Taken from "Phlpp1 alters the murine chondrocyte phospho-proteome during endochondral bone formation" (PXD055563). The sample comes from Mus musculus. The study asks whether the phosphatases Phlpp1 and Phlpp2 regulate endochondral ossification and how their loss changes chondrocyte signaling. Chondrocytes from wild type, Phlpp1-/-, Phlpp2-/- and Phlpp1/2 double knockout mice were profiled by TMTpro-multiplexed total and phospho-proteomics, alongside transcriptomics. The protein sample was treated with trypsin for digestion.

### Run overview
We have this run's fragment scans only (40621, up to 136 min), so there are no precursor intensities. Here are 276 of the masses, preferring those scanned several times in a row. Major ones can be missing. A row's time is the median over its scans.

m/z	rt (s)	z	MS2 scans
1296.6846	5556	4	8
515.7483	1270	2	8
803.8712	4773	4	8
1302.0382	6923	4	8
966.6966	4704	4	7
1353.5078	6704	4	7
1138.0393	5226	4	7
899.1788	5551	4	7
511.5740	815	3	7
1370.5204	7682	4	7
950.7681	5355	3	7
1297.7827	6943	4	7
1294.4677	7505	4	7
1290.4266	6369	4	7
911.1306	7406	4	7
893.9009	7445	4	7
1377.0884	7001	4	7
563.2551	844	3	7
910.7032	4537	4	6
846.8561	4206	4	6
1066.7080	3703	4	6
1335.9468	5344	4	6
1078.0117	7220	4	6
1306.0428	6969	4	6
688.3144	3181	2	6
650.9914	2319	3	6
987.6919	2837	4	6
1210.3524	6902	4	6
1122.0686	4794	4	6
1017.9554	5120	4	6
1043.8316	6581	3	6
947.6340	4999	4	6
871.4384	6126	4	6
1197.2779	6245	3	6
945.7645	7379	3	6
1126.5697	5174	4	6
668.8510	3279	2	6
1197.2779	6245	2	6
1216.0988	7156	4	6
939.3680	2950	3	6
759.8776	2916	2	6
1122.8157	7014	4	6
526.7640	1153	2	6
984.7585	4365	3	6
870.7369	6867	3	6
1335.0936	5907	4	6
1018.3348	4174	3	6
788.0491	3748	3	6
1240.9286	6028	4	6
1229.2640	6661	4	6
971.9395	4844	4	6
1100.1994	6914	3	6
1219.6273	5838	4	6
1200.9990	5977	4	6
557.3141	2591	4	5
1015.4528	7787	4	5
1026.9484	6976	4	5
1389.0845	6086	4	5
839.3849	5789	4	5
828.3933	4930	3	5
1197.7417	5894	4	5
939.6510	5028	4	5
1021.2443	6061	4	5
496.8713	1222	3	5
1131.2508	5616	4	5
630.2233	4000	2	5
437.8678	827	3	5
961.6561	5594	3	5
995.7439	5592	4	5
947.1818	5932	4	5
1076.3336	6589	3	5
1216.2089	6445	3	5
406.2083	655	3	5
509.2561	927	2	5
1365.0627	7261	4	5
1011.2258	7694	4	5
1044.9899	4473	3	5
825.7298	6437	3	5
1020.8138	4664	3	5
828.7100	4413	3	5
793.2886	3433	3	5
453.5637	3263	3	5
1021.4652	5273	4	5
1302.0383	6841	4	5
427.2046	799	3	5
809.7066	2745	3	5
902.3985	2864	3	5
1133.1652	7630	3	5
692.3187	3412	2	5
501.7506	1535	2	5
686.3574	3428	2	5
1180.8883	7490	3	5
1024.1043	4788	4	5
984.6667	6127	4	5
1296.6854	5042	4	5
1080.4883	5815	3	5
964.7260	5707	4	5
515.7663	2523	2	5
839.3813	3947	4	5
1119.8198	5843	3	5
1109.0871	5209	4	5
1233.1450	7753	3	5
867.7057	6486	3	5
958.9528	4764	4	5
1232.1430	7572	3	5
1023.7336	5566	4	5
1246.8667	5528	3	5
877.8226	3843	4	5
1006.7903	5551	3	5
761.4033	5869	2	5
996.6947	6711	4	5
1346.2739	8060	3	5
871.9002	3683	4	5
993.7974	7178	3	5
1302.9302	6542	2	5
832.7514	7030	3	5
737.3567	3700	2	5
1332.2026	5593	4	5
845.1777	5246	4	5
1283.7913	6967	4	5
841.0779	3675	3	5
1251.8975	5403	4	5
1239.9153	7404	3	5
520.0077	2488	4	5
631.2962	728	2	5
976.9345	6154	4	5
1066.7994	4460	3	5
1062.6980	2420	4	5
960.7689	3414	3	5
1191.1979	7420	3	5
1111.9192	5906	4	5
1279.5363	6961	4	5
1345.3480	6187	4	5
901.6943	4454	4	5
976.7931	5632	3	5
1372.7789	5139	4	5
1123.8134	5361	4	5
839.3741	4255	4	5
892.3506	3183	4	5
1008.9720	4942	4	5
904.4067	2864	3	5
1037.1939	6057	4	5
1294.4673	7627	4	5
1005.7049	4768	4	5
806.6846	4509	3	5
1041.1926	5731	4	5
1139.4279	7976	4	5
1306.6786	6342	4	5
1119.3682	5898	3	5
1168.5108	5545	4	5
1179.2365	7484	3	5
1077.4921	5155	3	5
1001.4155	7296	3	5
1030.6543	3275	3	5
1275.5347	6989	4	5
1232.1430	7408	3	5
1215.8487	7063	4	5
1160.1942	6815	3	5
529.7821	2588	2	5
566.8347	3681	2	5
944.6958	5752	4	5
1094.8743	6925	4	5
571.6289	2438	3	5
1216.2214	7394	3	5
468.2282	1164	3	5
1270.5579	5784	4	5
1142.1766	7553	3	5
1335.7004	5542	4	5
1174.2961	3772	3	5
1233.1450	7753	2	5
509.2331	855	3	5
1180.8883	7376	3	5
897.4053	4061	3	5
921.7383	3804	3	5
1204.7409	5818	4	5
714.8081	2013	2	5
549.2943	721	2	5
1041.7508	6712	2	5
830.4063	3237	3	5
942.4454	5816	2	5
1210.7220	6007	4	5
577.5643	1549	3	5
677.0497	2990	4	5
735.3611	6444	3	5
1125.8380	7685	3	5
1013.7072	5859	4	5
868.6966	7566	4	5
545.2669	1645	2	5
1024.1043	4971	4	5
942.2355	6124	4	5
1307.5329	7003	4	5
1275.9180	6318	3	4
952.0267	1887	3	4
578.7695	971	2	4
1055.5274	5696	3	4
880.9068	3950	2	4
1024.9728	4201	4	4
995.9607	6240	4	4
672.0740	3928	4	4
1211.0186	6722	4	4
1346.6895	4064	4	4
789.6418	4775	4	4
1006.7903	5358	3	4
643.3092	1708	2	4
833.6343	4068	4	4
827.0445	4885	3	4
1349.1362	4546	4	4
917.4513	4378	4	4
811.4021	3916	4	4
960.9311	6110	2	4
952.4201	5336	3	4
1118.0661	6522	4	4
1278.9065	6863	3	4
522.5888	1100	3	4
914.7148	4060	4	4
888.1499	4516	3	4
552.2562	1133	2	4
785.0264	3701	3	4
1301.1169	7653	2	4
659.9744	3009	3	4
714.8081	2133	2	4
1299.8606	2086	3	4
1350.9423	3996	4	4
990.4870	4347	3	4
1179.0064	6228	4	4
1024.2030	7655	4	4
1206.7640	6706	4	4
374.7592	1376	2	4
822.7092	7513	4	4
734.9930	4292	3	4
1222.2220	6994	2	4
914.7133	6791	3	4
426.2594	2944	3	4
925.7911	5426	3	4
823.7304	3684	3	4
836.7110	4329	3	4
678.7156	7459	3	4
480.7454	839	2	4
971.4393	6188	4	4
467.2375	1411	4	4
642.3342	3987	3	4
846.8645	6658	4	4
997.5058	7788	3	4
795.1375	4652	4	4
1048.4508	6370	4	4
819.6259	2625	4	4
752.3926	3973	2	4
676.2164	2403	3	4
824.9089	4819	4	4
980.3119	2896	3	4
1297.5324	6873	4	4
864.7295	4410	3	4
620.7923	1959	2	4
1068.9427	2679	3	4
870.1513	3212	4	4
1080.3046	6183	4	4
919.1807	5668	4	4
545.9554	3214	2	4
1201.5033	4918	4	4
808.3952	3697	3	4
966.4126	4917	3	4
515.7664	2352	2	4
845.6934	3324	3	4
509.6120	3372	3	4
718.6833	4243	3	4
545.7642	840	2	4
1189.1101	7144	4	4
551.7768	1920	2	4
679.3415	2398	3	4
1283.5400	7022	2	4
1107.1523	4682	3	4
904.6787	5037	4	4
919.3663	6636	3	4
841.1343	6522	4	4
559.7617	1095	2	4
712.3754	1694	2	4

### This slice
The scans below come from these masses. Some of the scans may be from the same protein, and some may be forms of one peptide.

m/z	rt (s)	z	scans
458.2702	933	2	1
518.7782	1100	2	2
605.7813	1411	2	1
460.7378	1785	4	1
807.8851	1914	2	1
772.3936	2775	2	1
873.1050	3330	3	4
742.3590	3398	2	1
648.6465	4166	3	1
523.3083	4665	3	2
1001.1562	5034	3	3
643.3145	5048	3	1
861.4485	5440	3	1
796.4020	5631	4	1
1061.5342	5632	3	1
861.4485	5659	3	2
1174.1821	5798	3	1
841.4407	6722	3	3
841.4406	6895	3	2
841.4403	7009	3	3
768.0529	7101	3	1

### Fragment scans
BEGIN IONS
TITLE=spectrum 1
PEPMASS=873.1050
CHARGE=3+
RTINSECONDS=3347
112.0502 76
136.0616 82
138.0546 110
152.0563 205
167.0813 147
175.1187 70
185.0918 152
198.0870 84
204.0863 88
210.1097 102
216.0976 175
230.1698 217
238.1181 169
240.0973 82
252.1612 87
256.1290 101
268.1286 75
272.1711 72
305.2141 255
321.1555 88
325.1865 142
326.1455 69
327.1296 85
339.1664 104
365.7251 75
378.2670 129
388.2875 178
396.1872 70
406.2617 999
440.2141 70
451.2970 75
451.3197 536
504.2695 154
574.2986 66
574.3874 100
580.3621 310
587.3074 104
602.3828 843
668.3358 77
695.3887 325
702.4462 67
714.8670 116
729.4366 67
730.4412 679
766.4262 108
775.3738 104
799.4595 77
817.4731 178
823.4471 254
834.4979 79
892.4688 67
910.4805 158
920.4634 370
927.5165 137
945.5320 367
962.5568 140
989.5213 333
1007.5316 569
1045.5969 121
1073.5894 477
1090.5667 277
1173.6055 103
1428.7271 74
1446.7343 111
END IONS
Call: [+304.2071]-TPVQSQQPSATT[+79.9663]PSGADEK[+304.2071] (prob. 0.80) / [+304.2071]-TPVQSQQPS[+79.9663]ATTPSGADEK[+304.2071] (prob. 0.10) / [+304.2071]-TPVQSQQPSAT[+79.9663]TPSGADEK[+304.2071] (prob. 0.05)
Fragment annotation (top candidate):
  406.2617 b1+
  602.3828 b3+
  730.4412 b4+
  1007.5316 y7+
  451.3197 y1+
  1073.5894 b7+
  945.5320 b6+
  989.5213 y7-H2O+
  695.3887 y3+
  580.3621 y2+
  1090.5667 y8-H3PO4+
  305.2141 intact tag
  823.4471 y5+
  817.4731 b5+
  216.0976 internal QS
  238.1181 internal PSA-H2O
  910.4805 y6+
  504.2695 y7++
  185.0918 internal PS
  167.0813 internal PS-H2O
  325.1865 internal PVQ
  927.5165 b6-H2O+
  378.2670 a1+
  1045.5969 a7+
  1446.7343 y12-H3PO4+
  766.4262 y4+
  256.1290 internal PSA
  574.3874 a3+
  198.0870 internal QS-H2O
  799.4595 b5-H2O+
  668.3358 internal PVQSQQ
  702.4462 a4+
  892.4688 y6-H2O+

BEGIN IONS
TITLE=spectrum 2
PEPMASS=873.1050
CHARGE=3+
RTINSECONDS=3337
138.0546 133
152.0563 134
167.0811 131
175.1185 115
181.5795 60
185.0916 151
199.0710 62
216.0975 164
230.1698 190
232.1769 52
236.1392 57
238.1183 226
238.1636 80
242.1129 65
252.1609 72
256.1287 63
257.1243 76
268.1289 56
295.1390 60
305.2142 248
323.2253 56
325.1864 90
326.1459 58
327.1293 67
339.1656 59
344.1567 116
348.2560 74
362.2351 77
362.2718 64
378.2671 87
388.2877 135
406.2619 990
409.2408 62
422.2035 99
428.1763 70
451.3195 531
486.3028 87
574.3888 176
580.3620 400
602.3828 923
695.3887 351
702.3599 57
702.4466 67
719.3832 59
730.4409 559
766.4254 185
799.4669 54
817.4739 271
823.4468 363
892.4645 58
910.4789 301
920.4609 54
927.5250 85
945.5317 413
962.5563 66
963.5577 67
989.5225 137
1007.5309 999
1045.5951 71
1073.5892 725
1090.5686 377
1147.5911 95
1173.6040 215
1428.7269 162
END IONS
Call: [+304.2071]-TPVQSQQPSATT[+79.9663]PSGADEK[+304.2071] (prob. 0.80) / [+304.2071]-TPVQSQQPS[+79.9663]ATTPSGADEK[+304.2071] (prob. 0.10) / [+304.2071]-TPVQSQQPSAT[+79.9663]TPSGADEK[+304.2071] (prob. 0.05)
Fragment annotation (top candidate):
  1007.5309 y7+
  406.2619 b1+
  602.3828 b3+
  1073.5892 b7+
  730.4409 b4+
  451.3195 y1+
  945.5317 b6+
  580.3620 y2+
  1090.5686 y8-H3PO4+
  823.4468 y5+
  695.3887 y3+
  910.4789 y6+
  817.4739 b5+
  305.2142 intact tag
  238.1183 internal PSA-H2O
  766.4254 y4+
  574.3888 a3+
  216.0975 internal QS
  185.0916 internal PS
  989.5225 y7-H2O+
  167.0811 internal PS-H2O
  344.1567 internal QSQ
  325.1864 internal PVQ
  378.2671 a1+
  927.5250 b6-H2O+
  257.1243 internal QQ
  1045.5951 a7+
  428.1763 internal PSGAD
  702.4466 a4+
  242.1129 internal PSG
  256.1287 internal PSA
  326.1459 internal QSQ-H2O
  892.4645 y6-H2O+
  799.4669 b5-H2O+

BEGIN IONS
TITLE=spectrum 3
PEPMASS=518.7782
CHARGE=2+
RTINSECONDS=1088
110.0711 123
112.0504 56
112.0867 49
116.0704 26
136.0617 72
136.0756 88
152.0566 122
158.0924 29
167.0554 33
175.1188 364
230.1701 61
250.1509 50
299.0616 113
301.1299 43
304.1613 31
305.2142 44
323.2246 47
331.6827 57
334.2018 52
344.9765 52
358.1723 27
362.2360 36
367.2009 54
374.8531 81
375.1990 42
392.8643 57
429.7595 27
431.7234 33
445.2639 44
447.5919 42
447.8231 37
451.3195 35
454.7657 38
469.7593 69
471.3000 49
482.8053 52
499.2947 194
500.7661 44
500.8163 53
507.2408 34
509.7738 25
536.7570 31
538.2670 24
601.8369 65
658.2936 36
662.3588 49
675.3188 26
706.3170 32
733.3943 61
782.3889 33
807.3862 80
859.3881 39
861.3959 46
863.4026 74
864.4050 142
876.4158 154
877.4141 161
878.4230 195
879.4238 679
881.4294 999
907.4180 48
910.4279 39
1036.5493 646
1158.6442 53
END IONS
Call: no confident match

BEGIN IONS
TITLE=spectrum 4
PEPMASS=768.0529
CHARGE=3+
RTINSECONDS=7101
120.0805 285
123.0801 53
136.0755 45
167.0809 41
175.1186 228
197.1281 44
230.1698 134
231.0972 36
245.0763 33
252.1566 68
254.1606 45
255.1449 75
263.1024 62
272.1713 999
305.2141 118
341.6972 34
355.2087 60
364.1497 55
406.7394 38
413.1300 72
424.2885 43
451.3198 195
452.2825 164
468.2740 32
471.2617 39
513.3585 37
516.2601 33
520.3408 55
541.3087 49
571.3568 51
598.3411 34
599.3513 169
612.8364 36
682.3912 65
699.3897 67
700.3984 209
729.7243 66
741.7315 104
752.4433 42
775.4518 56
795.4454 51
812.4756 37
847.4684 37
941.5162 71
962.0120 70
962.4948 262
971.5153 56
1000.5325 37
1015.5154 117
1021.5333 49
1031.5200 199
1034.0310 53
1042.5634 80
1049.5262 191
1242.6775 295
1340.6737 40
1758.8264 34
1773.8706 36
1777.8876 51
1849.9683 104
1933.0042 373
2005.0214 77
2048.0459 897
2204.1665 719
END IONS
Call: [+304.2071]-FFTFDSLTELTSRT[+79.9663]PR (prob. 0.95)
Fragment annotation:
  272.1713 y2+
  1933.0042 b14-H3PO4+
  1242.6775 y11-H3PO4+
  120.0805 immonium F
  962.4948 b5+
  175.1186 y1+
  700.3984 b3+
  1031.5200 b6-H2O+
  1049.5262 b6+
  599.3513 b2+
  452.2825 b1+
  305.2141 intact tag
  1849.9683 b13+
  1042.5634 y9-H3PO4+
  255.1449 y2-NH3+
  941.5162 y8-H3PO4+
  699.3897 y6-H3PO4+
  682.3912 b3-H2O+
  263.1024 internal FD
  355.2087 y3-H3PO4+
  364.1497 internal TFD
  571.3568 a2+
  1021.5333 a6+
  254.1606 y2-H2O+
  424.2885 a1+
  471.2617 y8-H3PO4++
  406.7394 y7-H3PO4++
  847.4684 b4+
  812.4756 y7-H3PO4+
  231.0972 internal TE
  598.3411 y5-H3PO4+

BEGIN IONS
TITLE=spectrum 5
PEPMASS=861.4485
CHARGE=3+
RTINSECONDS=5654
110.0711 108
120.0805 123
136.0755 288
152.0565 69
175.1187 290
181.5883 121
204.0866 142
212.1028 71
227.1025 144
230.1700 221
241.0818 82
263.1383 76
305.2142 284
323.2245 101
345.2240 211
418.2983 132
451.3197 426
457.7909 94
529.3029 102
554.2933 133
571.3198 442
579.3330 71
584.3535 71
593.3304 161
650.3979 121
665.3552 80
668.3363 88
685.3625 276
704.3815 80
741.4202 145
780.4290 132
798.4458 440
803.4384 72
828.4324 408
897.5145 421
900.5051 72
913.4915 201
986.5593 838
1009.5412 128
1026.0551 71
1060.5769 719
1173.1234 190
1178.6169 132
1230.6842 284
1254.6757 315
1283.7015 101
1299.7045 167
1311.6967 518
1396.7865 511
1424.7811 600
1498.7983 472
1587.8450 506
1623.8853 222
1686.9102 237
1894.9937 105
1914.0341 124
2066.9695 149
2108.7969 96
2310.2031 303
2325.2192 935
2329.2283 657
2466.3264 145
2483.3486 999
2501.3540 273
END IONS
Call: [+304.2071]-ERPALDAQS[+79.9663]GIYVINPELGR (prob. 0.98)
Fragment annotation:
  986.5593 b6+
  1060.5769 y9+
  1424.7811 b11-H3PO4+
  1311.6967 b10-H3PO4+
  1587.8450 b12-H3PO4+
  1498.7983 y14-H3PO4+
  571.3198 y5+
  798.4458 y7+
  897.5145 y8+
  1254.6757 b9-H3PO4+
  175.1187 y1+
  136.0755 immonium Y
  1230.6842 y11+
  305.2142 intact tag
  685.3625 y6+
  1686.9102 b13-H3PO4+
  345.2240 y3+
  1299.7045 y12-H3PO4+
  593.3304 b8++
  741.4202 b4-NH3+
  227.1025 internal PE
  554.2933 y5-NH3+
  780.4290 y7-H2O+
  1914.0341 b15-H3PO4+
  1894.9937 y18-H3PO4+
  529.3029 b7++
  668.3363 y6-NH3+
  263.1383 internal YV
  900.5051 b14-H3PO4++
  1026.0551 y19-H3PO4++
  212.1028 internal NP

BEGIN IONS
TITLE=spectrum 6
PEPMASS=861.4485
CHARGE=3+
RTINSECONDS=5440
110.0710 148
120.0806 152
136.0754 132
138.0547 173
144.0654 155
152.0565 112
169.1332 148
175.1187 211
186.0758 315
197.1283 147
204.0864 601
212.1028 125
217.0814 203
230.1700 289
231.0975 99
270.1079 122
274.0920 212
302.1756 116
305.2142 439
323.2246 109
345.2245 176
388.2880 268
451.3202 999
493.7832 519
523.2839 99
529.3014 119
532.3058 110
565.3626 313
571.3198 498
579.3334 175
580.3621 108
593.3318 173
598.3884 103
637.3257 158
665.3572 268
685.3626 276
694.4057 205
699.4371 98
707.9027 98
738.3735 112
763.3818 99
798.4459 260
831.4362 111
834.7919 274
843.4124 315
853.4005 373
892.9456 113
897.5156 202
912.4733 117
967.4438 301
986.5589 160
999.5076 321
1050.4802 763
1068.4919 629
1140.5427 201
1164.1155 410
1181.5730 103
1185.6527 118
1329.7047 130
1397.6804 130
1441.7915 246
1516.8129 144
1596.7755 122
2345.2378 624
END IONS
Same precursor as scan 5, but 4 min earlier. A modification may sit on another residue here, which would move the fragments between the two sites. The peaks in common include scan 5's b7++, b8++, y1+, y3+, y5+, y6+, y7+ and y8+.
Call: [+304.2071]-ERPALDAQSGIY[+79.9663]VINPELGR (prob. 0.99)
Fragment annotation:
  493.7832 b6++
  571.3198 y5+
  305.2142 intact tag
  843.4124 b12++
  685.3626 y6+
  665.3572 b10++
  798.4459 y7+
  175.1187 y1+
  897.5156 y8+
  1140.5427 y9+
  345.2245 y3+
  593.3318 b8++
  986.5589 b6+
  136.0754 immonium Y
  1397.6804 y12+
  1329.7047 b10+
  1596.7755 y14+
  529.3014 b7++
  1185.6527 b8+
  892.9456 b13++

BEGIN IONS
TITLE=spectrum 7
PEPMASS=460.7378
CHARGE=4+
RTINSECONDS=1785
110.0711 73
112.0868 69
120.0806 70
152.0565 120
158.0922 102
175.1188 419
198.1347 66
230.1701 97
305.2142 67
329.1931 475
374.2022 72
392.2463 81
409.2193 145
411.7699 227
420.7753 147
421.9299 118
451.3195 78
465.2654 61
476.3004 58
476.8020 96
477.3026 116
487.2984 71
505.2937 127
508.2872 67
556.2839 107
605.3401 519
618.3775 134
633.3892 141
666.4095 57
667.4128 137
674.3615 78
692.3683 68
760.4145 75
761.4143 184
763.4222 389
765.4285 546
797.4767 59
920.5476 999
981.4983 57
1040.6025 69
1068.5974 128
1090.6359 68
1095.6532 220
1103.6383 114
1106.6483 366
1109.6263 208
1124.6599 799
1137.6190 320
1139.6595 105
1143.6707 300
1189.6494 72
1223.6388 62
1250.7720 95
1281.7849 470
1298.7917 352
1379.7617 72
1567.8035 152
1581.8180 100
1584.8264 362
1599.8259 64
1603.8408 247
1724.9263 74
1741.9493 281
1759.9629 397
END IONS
Call: [+304.2071]-REAHNRS[+79.9663]PVSFR (prob. 0.90)
Fragment annotation:
  605.3401 y5+
  175.1188 y1+
  1137.6190 b7-H3PO4+
  409.2193 y3+
  1068.5974 b6+
  158.0922 y1-NH3+
  674.3615 y6-H3PO4+
  110.0711 immonium H
  120.0806 immonium F
  112.0868 immonium R-NH3
  1040.6025 a6+
  508.2872 y4+
  305.2142 intact tag

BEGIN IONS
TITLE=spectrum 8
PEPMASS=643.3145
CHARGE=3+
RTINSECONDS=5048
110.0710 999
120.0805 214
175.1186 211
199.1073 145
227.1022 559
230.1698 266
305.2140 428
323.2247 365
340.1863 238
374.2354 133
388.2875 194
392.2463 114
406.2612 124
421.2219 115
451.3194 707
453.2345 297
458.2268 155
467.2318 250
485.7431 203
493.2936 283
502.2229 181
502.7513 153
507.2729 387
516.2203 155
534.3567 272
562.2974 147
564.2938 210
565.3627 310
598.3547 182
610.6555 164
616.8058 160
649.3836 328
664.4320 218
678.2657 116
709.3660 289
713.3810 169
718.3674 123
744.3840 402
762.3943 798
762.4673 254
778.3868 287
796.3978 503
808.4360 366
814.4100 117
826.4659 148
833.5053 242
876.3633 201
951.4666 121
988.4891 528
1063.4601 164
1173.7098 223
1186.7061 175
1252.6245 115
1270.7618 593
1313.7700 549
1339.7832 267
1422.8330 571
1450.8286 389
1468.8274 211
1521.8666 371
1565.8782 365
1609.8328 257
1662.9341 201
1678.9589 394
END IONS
Call: [+304.2071]-S[+79.9663]GMFSHALDM[+15.9949]K[+304.2071] (prob. 0.98)
Fragment annotation:
  110.0710 immonium H
  451.3194 y1+
  796.3978 b5-H3PO4+
  305.2140 intact tag
  649.3836 y3-CH4SO+
  709.3660 b4-H3PO4+
  534.3567 y2-CH4SO+
  762.4673 y4-CH4SO+
  467.2318 b6-H3PO4++
  833.5053 y5-CH4SO+
  120.0805 immonium F
  876.3633 b5-H2O+
  598.3547 y2+
  713.3810 y3+
  610.6555 parent-H3PO4+++
  616.8058 b9-H3PO4++
  516.2203 b6++
  502.7513 b7-H3PO4++
  826.4659 y4+
  562.2974 b3-H3PO4+

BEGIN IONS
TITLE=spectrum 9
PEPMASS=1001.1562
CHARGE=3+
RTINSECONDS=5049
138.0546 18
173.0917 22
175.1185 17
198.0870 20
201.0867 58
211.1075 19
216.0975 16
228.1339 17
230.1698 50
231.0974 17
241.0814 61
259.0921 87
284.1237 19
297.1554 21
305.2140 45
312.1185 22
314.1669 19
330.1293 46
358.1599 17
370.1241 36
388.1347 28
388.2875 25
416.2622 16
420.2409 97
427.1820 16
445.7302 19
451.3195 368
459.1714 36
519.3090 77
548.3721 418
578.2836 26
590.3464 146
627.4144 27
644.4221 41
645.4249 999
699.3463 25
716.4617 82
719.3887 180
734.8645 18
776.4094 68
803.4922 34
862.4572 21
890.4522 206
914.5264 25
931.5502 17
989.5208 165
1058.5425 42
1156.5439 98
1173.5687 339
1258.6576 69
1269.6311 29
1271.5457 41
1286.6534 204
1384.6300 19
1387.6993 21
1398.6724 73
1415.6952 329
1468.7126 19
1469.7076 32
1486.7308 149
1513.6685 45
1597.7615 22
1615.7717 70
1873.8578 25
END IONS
Call: [+304.2071]-DVAEGNVS[+79.9663]DLEAEEEVQSAPPK[+304.2071] (prob. 0.99)
Fragment annotation:
  645.4249 y3+
  548.3721 y2+
  451.3195 y1+
  1173.5687 b9-H3PO4+
  1415.6952 b11-H3PO4+
  890.4522 b6+
  1286.6534 b10-H3PO4+
  719.3887 b4+
  989.5208 b7+
  1486.7308 b12-H3PO4+
  590.3464 b3+
  420.2409 b1+
  259.0921 internal EE
  716.4617 y4+
  519.3090 b2+
  1615.7717 b13-H3PO4+
  776.4094 b5+
  241.0814 internal EE-H2O
  201.0867 internal AE
  330.1293 internal EAE
  305.2140 intact tag
  1513.6685 b11+
  1058.5425 b8-H3PO4+
  1271.5457 b9+
  370.1241 internal EEE-H2O
  459.1714 internal EAEE
  803.4922 y5+
  388.1347 internal EEE
  627.4144 y3-H2O+
  914.5264 y6-NH3+
  1873.8578 b15-H3PO4+
  312.1185 internal EAE-H2O
  173.0917 internal AE-CO
  862.4572 a6+
  198.0870 internal QS-H2O
  1384.6300 b10+
  931.5502 y6+
  228.1339 internal VQ
  358.1599 internal DLE
  231.0974 internal EE-CO
  216.0975 internal QS

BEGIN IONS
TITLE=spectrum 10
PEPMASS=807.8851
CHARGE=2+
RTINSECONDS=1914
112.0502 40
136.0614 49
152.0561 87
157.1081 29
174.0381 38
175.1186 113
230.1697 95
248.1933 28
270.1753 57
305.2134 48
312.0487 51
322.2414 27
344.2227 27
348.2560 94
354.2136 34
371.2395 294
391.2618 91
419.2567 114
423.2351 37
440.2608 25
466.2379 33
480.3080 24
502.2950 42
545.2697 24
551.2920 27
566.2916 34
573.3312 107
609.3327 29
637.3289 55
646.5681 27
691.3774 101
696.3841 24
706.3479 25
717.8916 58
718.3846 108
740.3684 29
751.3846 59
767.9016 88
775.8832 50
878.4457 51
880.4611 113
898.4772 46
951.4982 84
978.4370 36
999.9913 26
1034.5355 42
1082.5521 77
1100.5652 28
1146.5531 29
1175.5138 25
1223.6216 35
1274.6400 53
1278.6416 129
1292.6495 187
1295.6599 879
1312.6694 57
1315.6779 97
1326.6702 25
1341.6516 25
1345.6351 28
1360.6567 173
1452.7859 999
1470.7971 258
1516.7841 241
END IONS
Call: [+304.2071]-NM[+15.9949]APSQQS[+79.9663]PVR (prob. 0.95)
Fragment annotation:
  371.2395 y3+
  419.2567 b1+
  880.4611 y8-H3PO4+
  175.1186 y1+
  573.3312 b3-CH4SO+
  391.2618 a1+
  951.4982 y9-H3PO4+
  637.3289 b3+
  775.8832 parent-CH4SO++
  305.2134 intact tag
  502.2950 b2-CH4SO+
  978.4370 y8+
  354.2136 y3-NH3+
  566.2916 b2+
  1146.5531 b8-H3PO4+
  157.1081 y1-H2O+
  609.3327 a3+
  440.2608 y4-H3PO4+
  696.3841 y6-H3PO4+

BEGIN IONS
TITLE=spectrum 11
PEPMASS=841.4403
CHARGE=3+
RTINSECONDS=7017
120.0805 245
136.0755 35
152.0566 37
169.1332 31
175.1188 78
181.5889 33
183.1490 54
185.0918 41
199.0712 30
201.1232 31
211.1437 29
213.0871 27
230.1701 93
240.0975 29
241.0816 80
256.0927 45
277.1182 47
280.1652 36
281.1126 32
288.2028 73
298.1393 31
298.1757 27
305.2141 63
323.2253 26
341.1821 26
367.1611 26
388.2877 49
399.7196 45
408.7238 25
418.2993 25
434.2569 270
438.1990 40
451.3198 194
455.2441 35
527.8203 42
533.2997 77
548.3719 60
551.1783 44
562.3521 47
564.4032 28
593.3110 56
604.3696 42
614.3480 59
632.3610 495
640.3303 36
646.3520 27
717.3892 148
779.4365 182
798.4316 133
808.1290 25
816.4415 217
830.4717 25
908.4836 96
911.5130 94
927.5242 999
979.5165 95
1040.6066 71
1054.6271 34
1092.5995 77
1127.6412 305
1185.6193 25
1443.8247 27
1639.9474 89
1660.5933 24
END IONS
Call: [+304.2071]-EPTPSIAS[+79.9663]DISLPIATQELR (prob. 0.95)
Fragment annotation:
  927.5242 y8+
  632.3610 b3+
  1127.6412 y10+
  434.2569 b1+
  816.4415 b5+
  717.3892 y6+
  798.4316 b5-H2O+
  911.5130 b6-H2O+
  175.1188 y1+
  288.2028 y2+
  1040.6066 y9+
  305.2141 intact tag
  614.3480 b3-H2O+
  183.1490 internal LP-CO
  185.0918 internal PS
  280.1652 internal PSI-H2O
  640.3303 internal PIATQE
  201.1232 internal SI
  211.1437 internal LP
  298.1757 internal PSI
  646.3520 y5+
  830.4717 y7+

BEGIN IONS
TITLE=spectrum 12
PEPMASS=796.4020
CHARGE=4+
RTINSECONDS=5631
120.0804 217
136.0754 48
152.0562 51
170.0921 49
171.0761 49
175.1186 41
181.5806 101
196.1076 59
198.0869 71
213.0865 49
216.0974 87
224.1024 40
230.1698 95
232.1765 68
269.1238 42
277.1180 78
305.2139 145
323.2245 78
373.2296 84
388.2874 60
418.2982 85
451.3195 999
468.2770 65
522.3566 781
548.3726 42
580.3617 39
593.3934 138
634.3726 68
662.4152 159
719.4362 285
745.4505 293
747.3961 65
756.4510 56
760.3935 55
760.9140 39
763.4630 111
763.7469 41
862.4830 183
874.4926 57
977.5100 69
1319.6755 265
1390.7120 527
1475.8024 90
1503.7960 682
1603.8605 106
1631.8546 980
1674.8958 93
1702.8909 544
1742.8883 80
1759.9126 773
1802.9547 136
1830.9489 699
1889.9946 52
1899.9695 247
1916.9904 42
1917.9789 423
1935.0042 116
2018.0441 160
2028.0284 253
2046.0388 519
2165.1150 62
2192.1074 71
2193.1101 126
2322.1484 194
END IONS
Call: [+304.2071]-LSELDDRADALQAGASQFETS[+79.9663]AAK[+304.2071] (prob. 0.98)
Fragment annotation:
  451.3195 y1+
  1631.8546 b12+
  522.3566 y2+
  1759.9126 b14+
  1830.9489 b15+
  1503.7960 b11+
  1702.8909 b13+
  1390.7120 b10+
  2046.0388 b17+
  1917.9789 b16+
  1319.6755 b9+
  2028.0284 b17-H2O+
  1899.9695 b16-H2O+
  120.0804 immonium F
  2322.1484 b19+
  862.4830 b5+
  2018.0441 a17+
  662.4152 y4-H3PO4+
  305.2139 intact tag
  593.3934 y3+
  1802.9547 a15+
  2193.1101 b18+
  763.4630 y5-H3PO4+
  1603.8605 a12+
  1674.8958 a13+
  1475.8024 a11+
  216.0974 internal SQ
  418.2982 b1+
  1742.8883 b14-NH3+
  277.1180 internal FE
  198.0869 internal SQ-H2O
  977.5100 b6+
  634.3726 b3+
  2165.1150 a18+
  760.3935 y4+
  1889.9946 a16+

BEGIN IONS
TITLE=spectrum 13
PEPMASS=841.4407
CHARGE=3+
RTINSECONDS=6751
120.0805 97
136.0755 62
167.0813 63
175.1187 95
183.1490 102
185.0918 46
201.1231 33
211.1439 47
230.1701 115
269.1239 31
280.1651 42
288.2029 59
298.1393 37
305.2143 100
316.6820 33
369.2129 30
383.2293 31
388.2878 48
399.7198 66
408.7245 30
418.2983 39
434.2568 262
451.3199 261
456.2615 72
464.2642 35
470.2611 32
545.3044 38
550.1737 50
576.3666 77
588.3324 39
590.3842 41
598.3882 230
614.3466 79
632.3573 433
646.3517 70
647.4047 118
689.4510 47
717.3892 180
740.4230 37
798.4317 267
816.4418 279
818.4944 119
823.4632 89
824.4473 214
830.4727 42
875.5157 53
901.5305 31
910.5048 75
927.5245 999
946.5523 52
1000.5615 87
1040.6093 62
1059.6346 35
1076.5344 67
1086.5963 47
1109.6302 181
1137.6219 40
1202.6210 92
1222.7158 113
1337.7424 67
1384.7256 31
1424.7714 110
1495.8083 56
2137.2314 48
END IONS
Same precursor as scan 11, but 4 min earlier. A modification may sit on another residue here, which would move the fragments between the two sites. Shared peaks include that scan's b5+, y1+, y2+, y5+, y6+, y7+, y8+ and y9+.
Call: [+304.2071]-EPTPSIASDIS[+79.9663]LPIATQELR (prob. 0.99)
Fragment annotation:
  927.5245 y8+
  632.3573 b3+
  816.4418 b5+
  798.4317 b5-H2O+
  434.2568 b1+
  1109.6302 y10-H3PO4+
  717.3892 y6+
  1222.7158 y11-H3PO4+
  1424.7714 y13-H3PO4+
  183.1490 internal LP-CO
  305.2143 intact tag
  175.1187 y1+
  1202.6210 b9+
  1000.5615 b7+
  614.3466 b3-H2O+
  910.5048 y8-NH3+
  646.3517 y5+
  1337.7424 y12-H3PO4+
  167.0813 internal PS-H2O
  1040.6093 y9+
  288.2029 y2+
  1495.8083 y14-H3PO4+
  211.1439 internal LP
  185.0918 internal PS
  830.4727 y7+
  545.3044 y4+
  464.2642 y8++
  201.1231 internal SI
  1384.7256 b11-H3PO4+
  383.2293 internal PIAT
  369.2129 internal PSIA

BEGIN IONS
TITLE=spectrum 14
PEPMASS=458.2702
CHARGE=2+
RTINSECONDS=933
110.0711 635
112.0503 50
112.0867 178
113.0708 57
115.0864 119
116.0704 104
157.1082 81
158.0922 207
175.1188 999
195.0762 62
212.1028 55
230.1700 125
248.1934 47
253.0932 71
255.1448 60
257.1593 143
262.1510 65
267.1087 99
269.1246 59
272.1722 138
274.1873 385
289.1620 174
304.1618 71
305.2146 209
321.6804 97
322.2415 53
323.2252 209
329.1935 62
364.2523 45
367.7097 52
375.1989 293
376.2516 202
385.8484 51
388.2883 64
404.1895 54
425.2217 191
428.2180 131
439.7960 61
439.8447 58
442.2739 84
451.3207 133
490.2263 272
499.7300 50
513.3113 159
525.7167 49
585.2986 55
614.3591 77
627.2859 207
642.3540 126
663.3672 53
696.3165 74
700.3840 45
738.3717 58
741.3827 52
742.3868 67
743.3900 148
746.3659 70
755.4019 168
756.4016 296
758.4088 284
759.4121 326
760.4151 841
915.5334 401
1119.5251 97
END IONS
Call: [+304.2071]-APGGPGR (prob. 0.75)
Fragment annotation:
  175.1188 y1+
  915.5334 parent+
  305.2146 intact tag
  158.0922 y1-NH3+
  376.2516 b1+
  112.0867 immonium R-NH3
  157.1082 y1-H2O+
  329.1935 y3+

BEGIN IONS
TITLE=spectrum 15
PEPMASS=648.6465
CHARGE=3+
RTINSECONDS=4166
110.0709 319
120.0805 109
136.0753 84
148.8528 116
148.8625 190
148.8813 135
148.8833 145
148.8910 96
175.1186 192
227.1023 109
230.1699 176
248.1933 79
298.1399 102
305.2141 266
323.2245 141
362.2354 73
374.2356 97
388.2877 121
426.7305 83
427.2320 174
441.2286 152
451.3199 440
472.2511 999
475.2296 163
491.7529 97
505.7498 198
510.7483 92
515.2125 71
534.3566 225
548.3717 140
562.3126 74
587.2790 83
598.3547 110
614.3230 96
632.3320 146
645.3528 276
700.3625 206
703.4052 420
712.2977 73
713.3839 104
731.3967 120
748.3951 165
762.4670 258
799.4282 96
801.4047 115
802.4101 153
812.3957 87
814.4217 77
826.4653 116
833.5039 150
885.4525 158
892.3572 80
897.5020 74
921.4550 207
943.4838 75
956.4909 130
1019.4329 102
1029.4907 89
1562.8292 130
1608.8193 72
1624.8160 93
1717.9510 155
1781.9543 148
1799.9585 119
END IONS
Compared with scan 8, the neutral mass is about 16.00 Da heavier. The peaks in common include that scan's y1+, y2+, y3+ and y4+.
Call: [+304.2071]-S[+79.9663]GM[+15.9949]FSHALDM[+15.9949]K[+304.2071] (prob. 0.90) / [+304.2071]-SGM[+15.9949]FS[+79.9663]HALDM[+15.9949]K[+304.2071] (prob. 0.10)
Fragment annotation (top candidate):
  451.3199 y1+
  110.0709 immonium H
  305.2141 intact tag
  762.4670 y4-CH4SO+
  534.3566 y2-CH4SO+
  475.2296 b6-H3PO4++
  833.5039 y5-CH4SO+
  826.4653 y4+
  598.3547 y2+
  120.0805 immonium F
  713.3839 y3+
  510.7483 b7-H3PO4++
  812.3957 b5-H3PO4+
  892.3572 b5-H2O+
  897.5020 y5+
  515.2125 b6-H2O++

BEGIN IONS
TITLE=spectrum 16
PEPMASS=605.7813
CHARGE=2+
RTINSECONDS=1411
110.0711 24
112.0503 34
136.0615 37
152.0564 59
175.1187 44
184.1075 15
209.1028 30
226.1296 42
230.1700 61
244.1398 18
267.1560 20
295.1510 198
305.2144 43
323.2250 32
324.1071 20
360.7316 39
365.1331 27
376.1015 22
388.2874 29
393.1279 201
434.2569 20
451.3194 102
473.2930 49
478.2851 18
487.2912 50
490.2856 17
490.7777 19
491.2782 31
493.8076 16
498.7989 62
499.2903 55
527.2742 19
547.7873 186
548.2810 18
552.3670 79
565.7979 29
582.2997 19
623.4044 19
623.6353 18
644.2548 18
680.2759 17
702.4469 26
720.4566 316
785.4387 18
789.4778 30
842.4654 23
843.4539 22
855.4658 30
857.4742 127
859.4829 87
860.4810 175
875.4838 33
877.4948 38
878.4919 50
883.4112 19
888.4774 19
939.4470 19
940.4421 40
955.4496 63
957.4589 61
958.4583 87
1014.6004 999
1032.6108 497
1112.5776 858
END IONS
Call: [+304.2071]-QGLVS[+79.9663]S[+79.9663]R (prob. 0.55)
Fragment annotation:
  175.1187 y1+
  305.2144 intact tag
  702.4469 b4+
  324.1071 y2-H2O+
  244.1398 y2-H3PO4+
  490.2856 b2+

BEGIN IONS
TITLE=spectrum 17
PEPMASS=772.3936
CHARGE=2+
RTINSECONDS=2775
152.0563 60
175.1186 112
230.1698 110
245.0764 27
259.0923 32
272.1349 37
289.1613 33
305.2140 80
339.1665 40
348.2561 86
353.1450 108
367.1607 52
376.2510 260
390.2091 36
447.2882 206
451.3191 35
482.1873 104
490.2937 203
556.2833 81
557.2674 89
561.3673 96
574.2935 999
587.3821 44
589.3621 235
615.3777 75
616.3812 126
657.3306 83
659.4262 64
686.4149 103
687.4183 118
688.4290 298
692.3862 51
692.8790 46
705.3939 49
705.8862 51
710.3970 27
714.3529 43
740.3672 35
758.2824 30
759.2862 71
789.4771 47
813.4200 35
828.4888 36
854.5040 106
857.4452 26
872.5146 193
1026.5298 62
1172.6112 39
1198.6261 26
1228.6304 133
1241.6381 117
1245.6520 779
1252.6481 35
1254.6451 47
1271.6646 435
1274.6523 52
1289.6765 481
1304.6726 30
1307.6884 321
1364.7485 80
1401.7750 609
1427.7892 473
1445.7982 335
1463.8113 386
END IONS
Call: [+304.2071]-ANVVTT[+79.9663]PSTNR (prob. 0.99)
Fragment annotation:
  574.2935 y5+
  688.4290 b4+
  376.2510 b1+
  589.3621 b3+
  490.2937 b2+
  872.5146 b6-H3PO4+
  175.1186 y1+
  561.3673 a3+
  557.2674 y5-NH3+
  348.2561 a1+
  657.3306 y6-H3PO4+
  556.2833 y5-H2O+
  305.2140 intact tag
  789.4771 b5+
  272.1349 y2-NH3+
  390.2091 y3+
  289.1613 y2+
  857.4452 y8-H3PO4+

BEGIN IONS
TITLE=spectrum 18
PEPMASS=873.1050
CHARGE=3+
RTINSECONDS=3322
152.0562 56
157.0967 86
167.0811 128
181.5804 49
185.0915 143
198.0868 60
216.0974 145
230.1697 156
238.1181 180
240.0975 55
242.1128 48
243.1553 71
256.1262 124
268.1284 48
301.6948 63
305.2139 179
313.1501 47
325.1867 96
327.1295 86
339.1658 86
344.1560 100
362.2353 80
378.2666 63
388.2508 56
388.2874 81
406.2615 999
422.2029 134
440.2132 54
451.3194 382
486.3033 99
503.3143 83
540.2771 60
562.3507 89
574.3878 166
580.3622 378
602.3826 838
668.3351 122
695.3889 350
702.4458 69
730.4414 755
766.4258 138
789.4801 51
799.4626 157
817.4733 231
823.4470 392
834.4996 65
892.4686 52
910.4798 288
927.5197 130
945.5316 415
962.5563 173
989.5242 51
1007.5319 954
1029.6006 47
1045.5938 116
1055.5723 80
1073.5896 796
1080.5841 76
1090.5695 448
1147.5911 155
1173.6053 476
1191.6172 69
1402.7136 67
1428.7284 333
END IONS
Call: [+304.2071]-TPVQSQQPSATT[+79.9663]PSGADEK[+304.2071] (prob. 0.85) / [+304.2071]-TPVQSQQPS[+79.9663]ATTPSGADEK[+304.2071] (prob. 0.05) / [+304.2071]-TPVQSQQPSAT[+79.9663]TPSGADEK[+304.2071] (prob. 0.05)
Fragment annotation (top candidate):
  406.2615 b1+
  1007.5319 y7+
  602.3826 b3+
  1073.5896 b7+
  730.4414 b4+
  1090.5695 y8-H3PO4+
  945.5316 b6+
  823.4470 y5+
  451.3194 y1+
  580.3622 y2+
  695.3889 y3+
  910.4798 y6+
  817.4733 b5+
  305.2139 intact tag
  574.3878 a3+
  799.4626 b5-H2O+
  216.0974 internal QS
  185.0915 internal PS
  766.4258 y4+
  927.5197 b6-H2O+
  167.0811 internal PS-H2O
  668.3351 internal PVQSQQ
  1045.5938 a7+
  344.1560 internal QSQ
  325.1867 internal PVQ
  562.3507 y2-H2O+
  157.0967 internal PS-CO
  503.3143 b2+
  1055.5723 b7-H2O+
  702.4458 a4+
  1191.6172 y9-H3PO4+
  378.2666 a1+
  198.0868 internal QS-H2O
  540.2771 internal PVQSQ
  892.4686 y6-H2O+
  989.5242 y7-H2O+
  789.4801 a5+
  242.1128 internal PSG
  313.1501 internal QPS

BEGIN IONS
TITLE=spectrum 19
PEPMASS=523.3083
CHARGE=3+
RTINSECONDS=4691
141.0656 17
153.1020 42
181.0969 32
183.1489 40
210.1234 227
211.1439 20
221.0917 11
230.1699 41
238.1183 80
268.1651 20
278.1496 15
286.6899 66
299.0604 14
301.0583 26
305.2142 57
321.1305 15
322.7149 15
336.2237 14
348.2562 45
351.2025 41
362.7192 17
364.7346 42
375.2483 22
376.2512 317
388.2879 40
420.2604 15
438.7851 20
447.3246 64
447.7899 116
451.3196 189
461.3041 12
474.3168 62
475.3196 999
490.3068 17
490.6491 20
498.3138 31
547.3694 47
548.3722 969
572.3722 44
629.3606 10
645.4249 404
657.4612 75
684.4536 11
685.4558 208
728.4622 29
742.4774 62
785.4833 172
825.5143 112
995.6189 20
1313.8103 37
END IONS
Call: [+304.2071]-AVPIGT[+79.9663]PPK[+304.2071] (prob. 0.99)
Fragment annotation:
  475.3196 b2+
  548.3722 y2+
  645.4249 y3+
  376.2512 b1+
  685.4558 b4+
  451.3196 y1+
  785.4833 y5-H3PO4+
  825.5143 b6-H3PO4+
  657.4612 a4+
  447.3246 a2+
  742.4774 b5+
  305.2142 intact tag
  348.2562 a1+
  572.3722 b3+
  364.7346 y4-H3PO4++
  183.1489 internal PI-CO
  498.3138 y7-H3PO4++
  728.4622 y4-H3PO4+
  211.1439 internal PI
  268.1651 internal PIG
  490.6491 parent-H3PO4+++
  995.6189 y7-H3PO4+

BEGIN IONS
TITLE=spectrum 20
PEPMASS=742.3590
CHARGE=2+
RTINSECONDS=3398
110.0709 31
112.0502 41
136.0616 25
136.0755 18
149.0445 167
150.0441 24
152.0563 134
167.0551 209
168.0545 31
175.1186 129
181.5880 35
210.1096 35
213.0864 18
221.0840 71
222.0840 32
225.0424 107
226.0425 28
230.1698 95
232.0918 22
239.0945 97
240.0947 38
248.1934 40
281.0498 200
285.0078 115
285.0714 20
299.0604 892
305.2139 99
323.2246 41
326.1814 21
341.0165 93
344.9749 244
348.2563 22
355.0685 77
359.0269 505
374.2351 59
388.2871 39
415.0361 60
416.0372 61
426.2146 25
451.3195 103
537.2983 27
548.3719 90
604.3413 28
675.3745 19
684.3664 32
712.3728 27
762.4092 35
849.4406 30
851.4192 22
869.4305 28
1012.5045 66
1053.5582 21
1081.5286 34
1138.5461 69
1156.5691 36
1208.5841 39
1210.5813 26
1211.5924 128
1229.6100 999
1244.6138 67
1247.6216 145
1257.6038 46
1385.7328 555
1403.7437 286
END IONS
Call: [+304.2071]-S[+79.9663]YSSASLASAR (prob. 0.90)
Fragment annotation:
  175.1186 y1+
  305.2139 intact tag
  1012.5045 y10+
  762.4092 y8+
  849.4406 y9+
  604.3413 y6+
  869.4305 b6-H3PO4+
  537.2983 b2-H3PO4+
  1053.5582 b8-H3PO4+
  675.3745 y7+
  136.0755 immonium Y

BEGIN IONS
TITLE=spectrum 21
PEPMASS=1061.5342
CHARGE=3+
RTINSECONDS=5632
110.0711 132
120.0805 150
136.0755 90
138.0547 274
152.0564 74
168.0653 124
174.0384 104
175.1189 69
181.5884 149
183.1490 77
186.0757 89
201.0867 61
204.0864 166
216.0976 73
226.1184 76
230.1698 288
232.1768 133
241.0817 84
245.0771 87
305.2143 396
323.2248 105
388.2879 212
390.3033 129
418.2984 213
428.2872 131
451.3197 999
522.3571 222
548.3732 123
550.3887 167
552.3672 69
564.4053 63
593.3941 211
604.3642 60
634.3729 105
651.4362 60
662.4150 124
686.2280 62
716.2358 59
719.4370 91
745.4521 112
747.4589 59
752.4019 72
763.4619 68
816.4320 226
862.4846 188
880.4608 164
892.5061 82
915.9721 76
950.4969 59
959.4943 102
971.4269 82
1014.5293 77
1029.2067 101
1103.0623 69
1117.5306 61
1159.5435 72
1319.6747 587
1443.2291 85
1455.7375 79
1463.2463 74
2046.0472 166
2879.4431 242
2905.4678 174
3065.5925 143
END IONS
Same neutral mass as scan 12, at another charge and at about the same time. The peaks in common include that scan's b1+, b3+, b5+, b9+, b17+, y1+, y2+ and y3+.
Call: [+304.2071]-LSELDDRADALQAGASQFETS[+79.9663]AAK[+304.2071] (prob. 0.95)
Fragment annotation:
  451.3197 y1+
  1319.6747 b9+
  305.2143 intact tag
  816.4320 b12++
  522.3571 y2+
  418.2984 b1+
  593.3941 y3+
  862.4846 b5+
  2046.0472 b17+
  880.4608 b14++
  120.0805 immonium F
  390.3033 a1+
  662.4150 y4-H3PO4+
  634.3729 b3+
  959.4943 b16++
  892.5061 y6-H3PO4+
  915.9721 b15++
  216.0976 internal SQ
  752.4019 b11++
  763.4619 y5-H3PO4+
  950.4969 b16-H2O++
  747.4589 b4+

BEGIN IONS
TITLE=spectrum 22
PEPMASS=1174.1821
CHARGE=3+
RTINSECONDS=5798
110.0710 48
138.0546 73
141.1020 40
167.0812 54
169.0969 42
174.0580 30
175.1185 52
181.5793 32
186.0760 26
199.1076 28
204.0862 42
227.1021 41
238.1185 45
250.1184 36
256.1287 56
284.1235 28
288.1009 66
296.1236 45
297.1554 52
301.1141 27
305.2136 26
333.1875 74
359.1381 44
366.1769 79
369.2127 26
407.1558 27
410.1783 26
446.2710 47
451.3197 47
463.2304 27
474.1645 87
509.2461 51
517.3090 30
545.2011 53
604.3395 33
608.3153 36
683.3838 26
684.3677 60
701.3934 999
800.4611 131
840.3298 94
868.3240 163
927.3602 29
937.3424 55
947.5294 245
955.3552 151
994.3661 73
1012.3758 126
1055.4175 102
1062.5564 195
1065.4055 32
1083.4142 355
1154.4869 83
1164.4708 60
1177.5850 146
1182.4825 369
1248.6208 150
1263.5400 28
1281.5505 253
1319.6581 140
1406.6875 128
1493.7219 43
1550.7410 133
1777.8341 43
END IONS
Call: [+42.0106]-MNADAEGHSGAVVPAQS[+79.9663]PEGSSAADDFVPSALGTR (prob. 0.99)
Fragment annotation:
  701.3934 y7+
  1182.4825 b12+
  1083.4142 b11+
  1281.5505 b13+
  947.5294 y9+
  1062.5564 y10+
  868.3240 b8+
  955.3552 b9+
  1248.6208 y12+
  1177.5850 y11+
  1319.6581 y13+
  1550.7410 y16+
  800.4611 y8+
  1406.6875 y14+
  1012.3758 b10+
  1055.4175 a11+
  840.3298 a8+
  474.1645 b4+
  1154.4869 a12+
  333.1875 y3+
  994.3661 b10-H2O+
  288.1009 b2+
  1164.4708 b12-H2O+
  684.3677 y7-NH3+
  256.1287 internal PSA
  937.3424 b9-H2O+
  545.2011 b5+
  297.1554 internal PAQ
  175.1185 y1+
  110.0710 immonium H
  446.2710 y4+
  238.1185 internal PSA-H2O
  359.1381 b3+
  1493.7219 y15+
  169.0969 internal PA
  227.1021 internal PE
  141.1020 internal PA-CO
  604.3395 y6+
  1065.4055 b11-H2O+
  517.3090 y5+
  174.0580 b1+
  927.3602 a9+
  1263.5400 b13-H2O+
  284.1235 internal PEG
  199.1076 internal PE-CO
  301.1141 internal NAD
  683.3838 y7-H2O+
  369.2127 internal PSAL

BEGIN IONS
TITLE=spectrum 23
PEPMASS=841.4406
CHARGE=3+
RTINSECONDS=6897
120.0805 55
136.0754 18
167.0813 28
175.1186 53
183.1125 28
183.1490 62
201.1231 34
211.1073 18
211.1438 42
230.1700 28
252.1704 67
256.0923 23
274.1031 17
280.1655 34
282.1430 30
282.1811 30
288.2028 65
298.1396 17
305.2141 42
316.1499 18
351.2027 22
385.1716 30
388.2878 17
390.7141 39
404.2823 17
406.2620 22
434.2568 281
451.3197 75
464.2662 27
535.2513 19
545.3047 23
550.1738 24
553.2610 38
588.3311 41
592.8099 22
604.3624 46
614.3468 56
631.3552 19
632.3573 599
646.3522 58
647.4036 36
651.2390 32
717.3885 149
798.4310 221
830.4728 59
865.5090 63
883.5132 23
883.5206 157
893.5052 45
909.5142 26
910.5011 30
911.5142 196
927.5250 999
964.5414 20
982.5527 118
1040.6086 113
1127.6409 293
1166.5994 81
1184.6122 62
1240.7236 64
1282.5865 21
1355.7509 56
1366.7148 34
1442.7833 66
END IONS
The same precursor as scan 13, but 2 min later. A modification may sit on another residue here, which would move the fragments between the two sites. Recurring here: scan 13's y2+, y4+, y5+, y6+, y7+, y8+, y8++ and y9+.
Call: [+304.2071]-EPTPS[+79.9663]IASDISLPIATQELR (prob. 0.95)
Fragment annotation:
  927.5250 y8+
  632.3573 b3+
  1127.6409 y10+
  434.2568 b1+
  798.4310 b5-H3PO4+
  911.5142 b6-H3PO4+
  717.3885 y6+
  982.5527 b7-H3PO4+
  1040.6086 y9+
  1442.7833 y13+
  288.2028 y2+
  1240.7236 y11+
  1184.6122 b9-H3PO4+
  183.1490 internal LP-CO
  830.4728 y7+
  646.3522 y5+
  614.3468 b3-H2O+
  1355.7509 y12+
  175.1186 y1+
  604.3624 a3+
  305.2141 intact tag
  211.1438 internal LP
  201.1231 internal IS
  651.2390 internal PS[+79.9663]IASD
  910.5011 y8-NH3+
  282.1811 internal PIA
  183.1125 internal IS-H2O
  464.2662 y8++
  909.5142 y8-H2O+
  256.0923 internal ASD-H2O
  545.3047 y4+
  406.2620 a1+
  1282.5865 b9+
  316.1499 internal SDI
  298.1396 internal SDI-H2O
  274.1031 internal ASD

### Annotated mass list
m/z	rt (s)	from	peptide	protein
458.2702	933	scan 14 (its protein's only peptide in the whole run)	[+304.2071]-APGGPGR (uncertain)	Uncharacterized protein (Q3TMR5), if the peptide is right (rests on one peptide)
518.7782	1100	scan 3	unassigned	-
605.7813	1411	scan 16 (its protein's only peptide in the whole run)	[+304.2071]-QGLVS[+79.9663]S[+79.9663]R (uncertain)	Nmnat2, if the peptide is right (rests on one peptide)
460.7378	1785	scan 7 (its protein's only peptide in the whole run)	[+304.2071]-REAHNRS[+79.9663]PVSFR	Sik2 (rests on one peptide)
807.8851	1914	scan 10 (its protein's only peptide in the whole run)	[+304.2071]-NM[+15.9949]APSQQS[+79.9663]PVR	Abi2 (rests on one peptide)
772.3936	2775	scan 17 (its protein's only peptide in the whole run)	[+304.2071]-ANVVTT[+79.9663]PSTNR	Ankhd1 (rests on one peptide)
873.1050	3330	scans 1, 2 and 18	[+304.2071]-TPVQSQQPSATT[+79.9663]PSGADEK[+304.2071] (site uncertain)	Psmd2
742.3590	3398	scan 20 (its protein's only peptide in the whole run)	[+304.2071]-S[+79.9663]YSSASLASAR	UPF0688 protein C1orf174 homolog (Q80WR5) (rests on one peptide)
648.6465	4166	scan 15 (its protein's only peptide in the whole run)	[+304.2071]-S[+79.9663]GM[+15.9949]FSHALDM[+15.9949]K[+304.2071] (site uncertain)	Slc33a1 (rests on one peptide)
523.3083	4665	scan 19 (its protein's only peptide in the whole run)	[+304.2071]-AVPIGT[+79.9663]PPK[+304.2071]	Patl1 (rests on one peptide)
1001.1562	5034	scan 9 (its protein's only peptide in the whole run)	[+304.2071]-DVAEGNVS[+79.9663]DLEAEEEVQSAPPK[+304.2071]	Tti1 (rests on one peptide)
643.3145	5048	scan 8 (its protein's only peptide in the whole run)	[+304.2071]-S[+79.9663]GMFSHALDM[+15.9949]K[+304.2071]	Slc33a1 (rests on one peptide)
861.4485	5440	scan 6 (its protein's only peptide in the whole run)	[+304.2071]-ERPALDAQSGIY[+79.9663]VINPELGR	Mfap3 (rests on one peptide)
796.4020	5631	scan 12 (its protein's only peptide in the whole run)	[+304.2071]-LSELDDRADALQAGASQFETS[+79.9663]AAK[+304.2071]	Vamp2 (or a close relative) (rests on one peptide)
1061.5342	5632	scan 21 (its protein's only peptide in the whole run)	[+304.2071]-LSELDDRADALQAGASQFETS[+79.9663]AAK[+304.2071]	Vamp2 (or a close relative) (rests on one peptide)
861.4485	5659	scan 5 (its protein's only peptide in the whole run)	[+304.2071]-ERPALDAQS[+79.9663]GIYVINPELGR	Mfap3 (rests on one peptide)
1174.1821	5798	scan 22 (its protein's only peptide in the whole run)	[+42.0106]-MNADAEGHSGAVVPAQS[+79.9663]PEGSSAADDFVPSALGTR	Eef1akmt2 (rests on one peptide)
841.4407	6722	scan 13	[+304.2071]-EPTPSIASDIS[+79.9663]LPIATQELR	Esyt2
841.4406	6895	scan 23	[+304.2071]-EPTPS[+79.9663]IASDISLPIATQELR	Esyt2
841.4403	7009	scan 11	[+304.2071]-EPTPSIAS[+79.9663]DISLPIATQELR	Esyt2
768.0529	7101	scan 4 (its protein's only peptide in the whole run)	[+304.2071]-FFTFDSLTELTSRT[+79.9663]PR	Tor4a (rests on one peptide)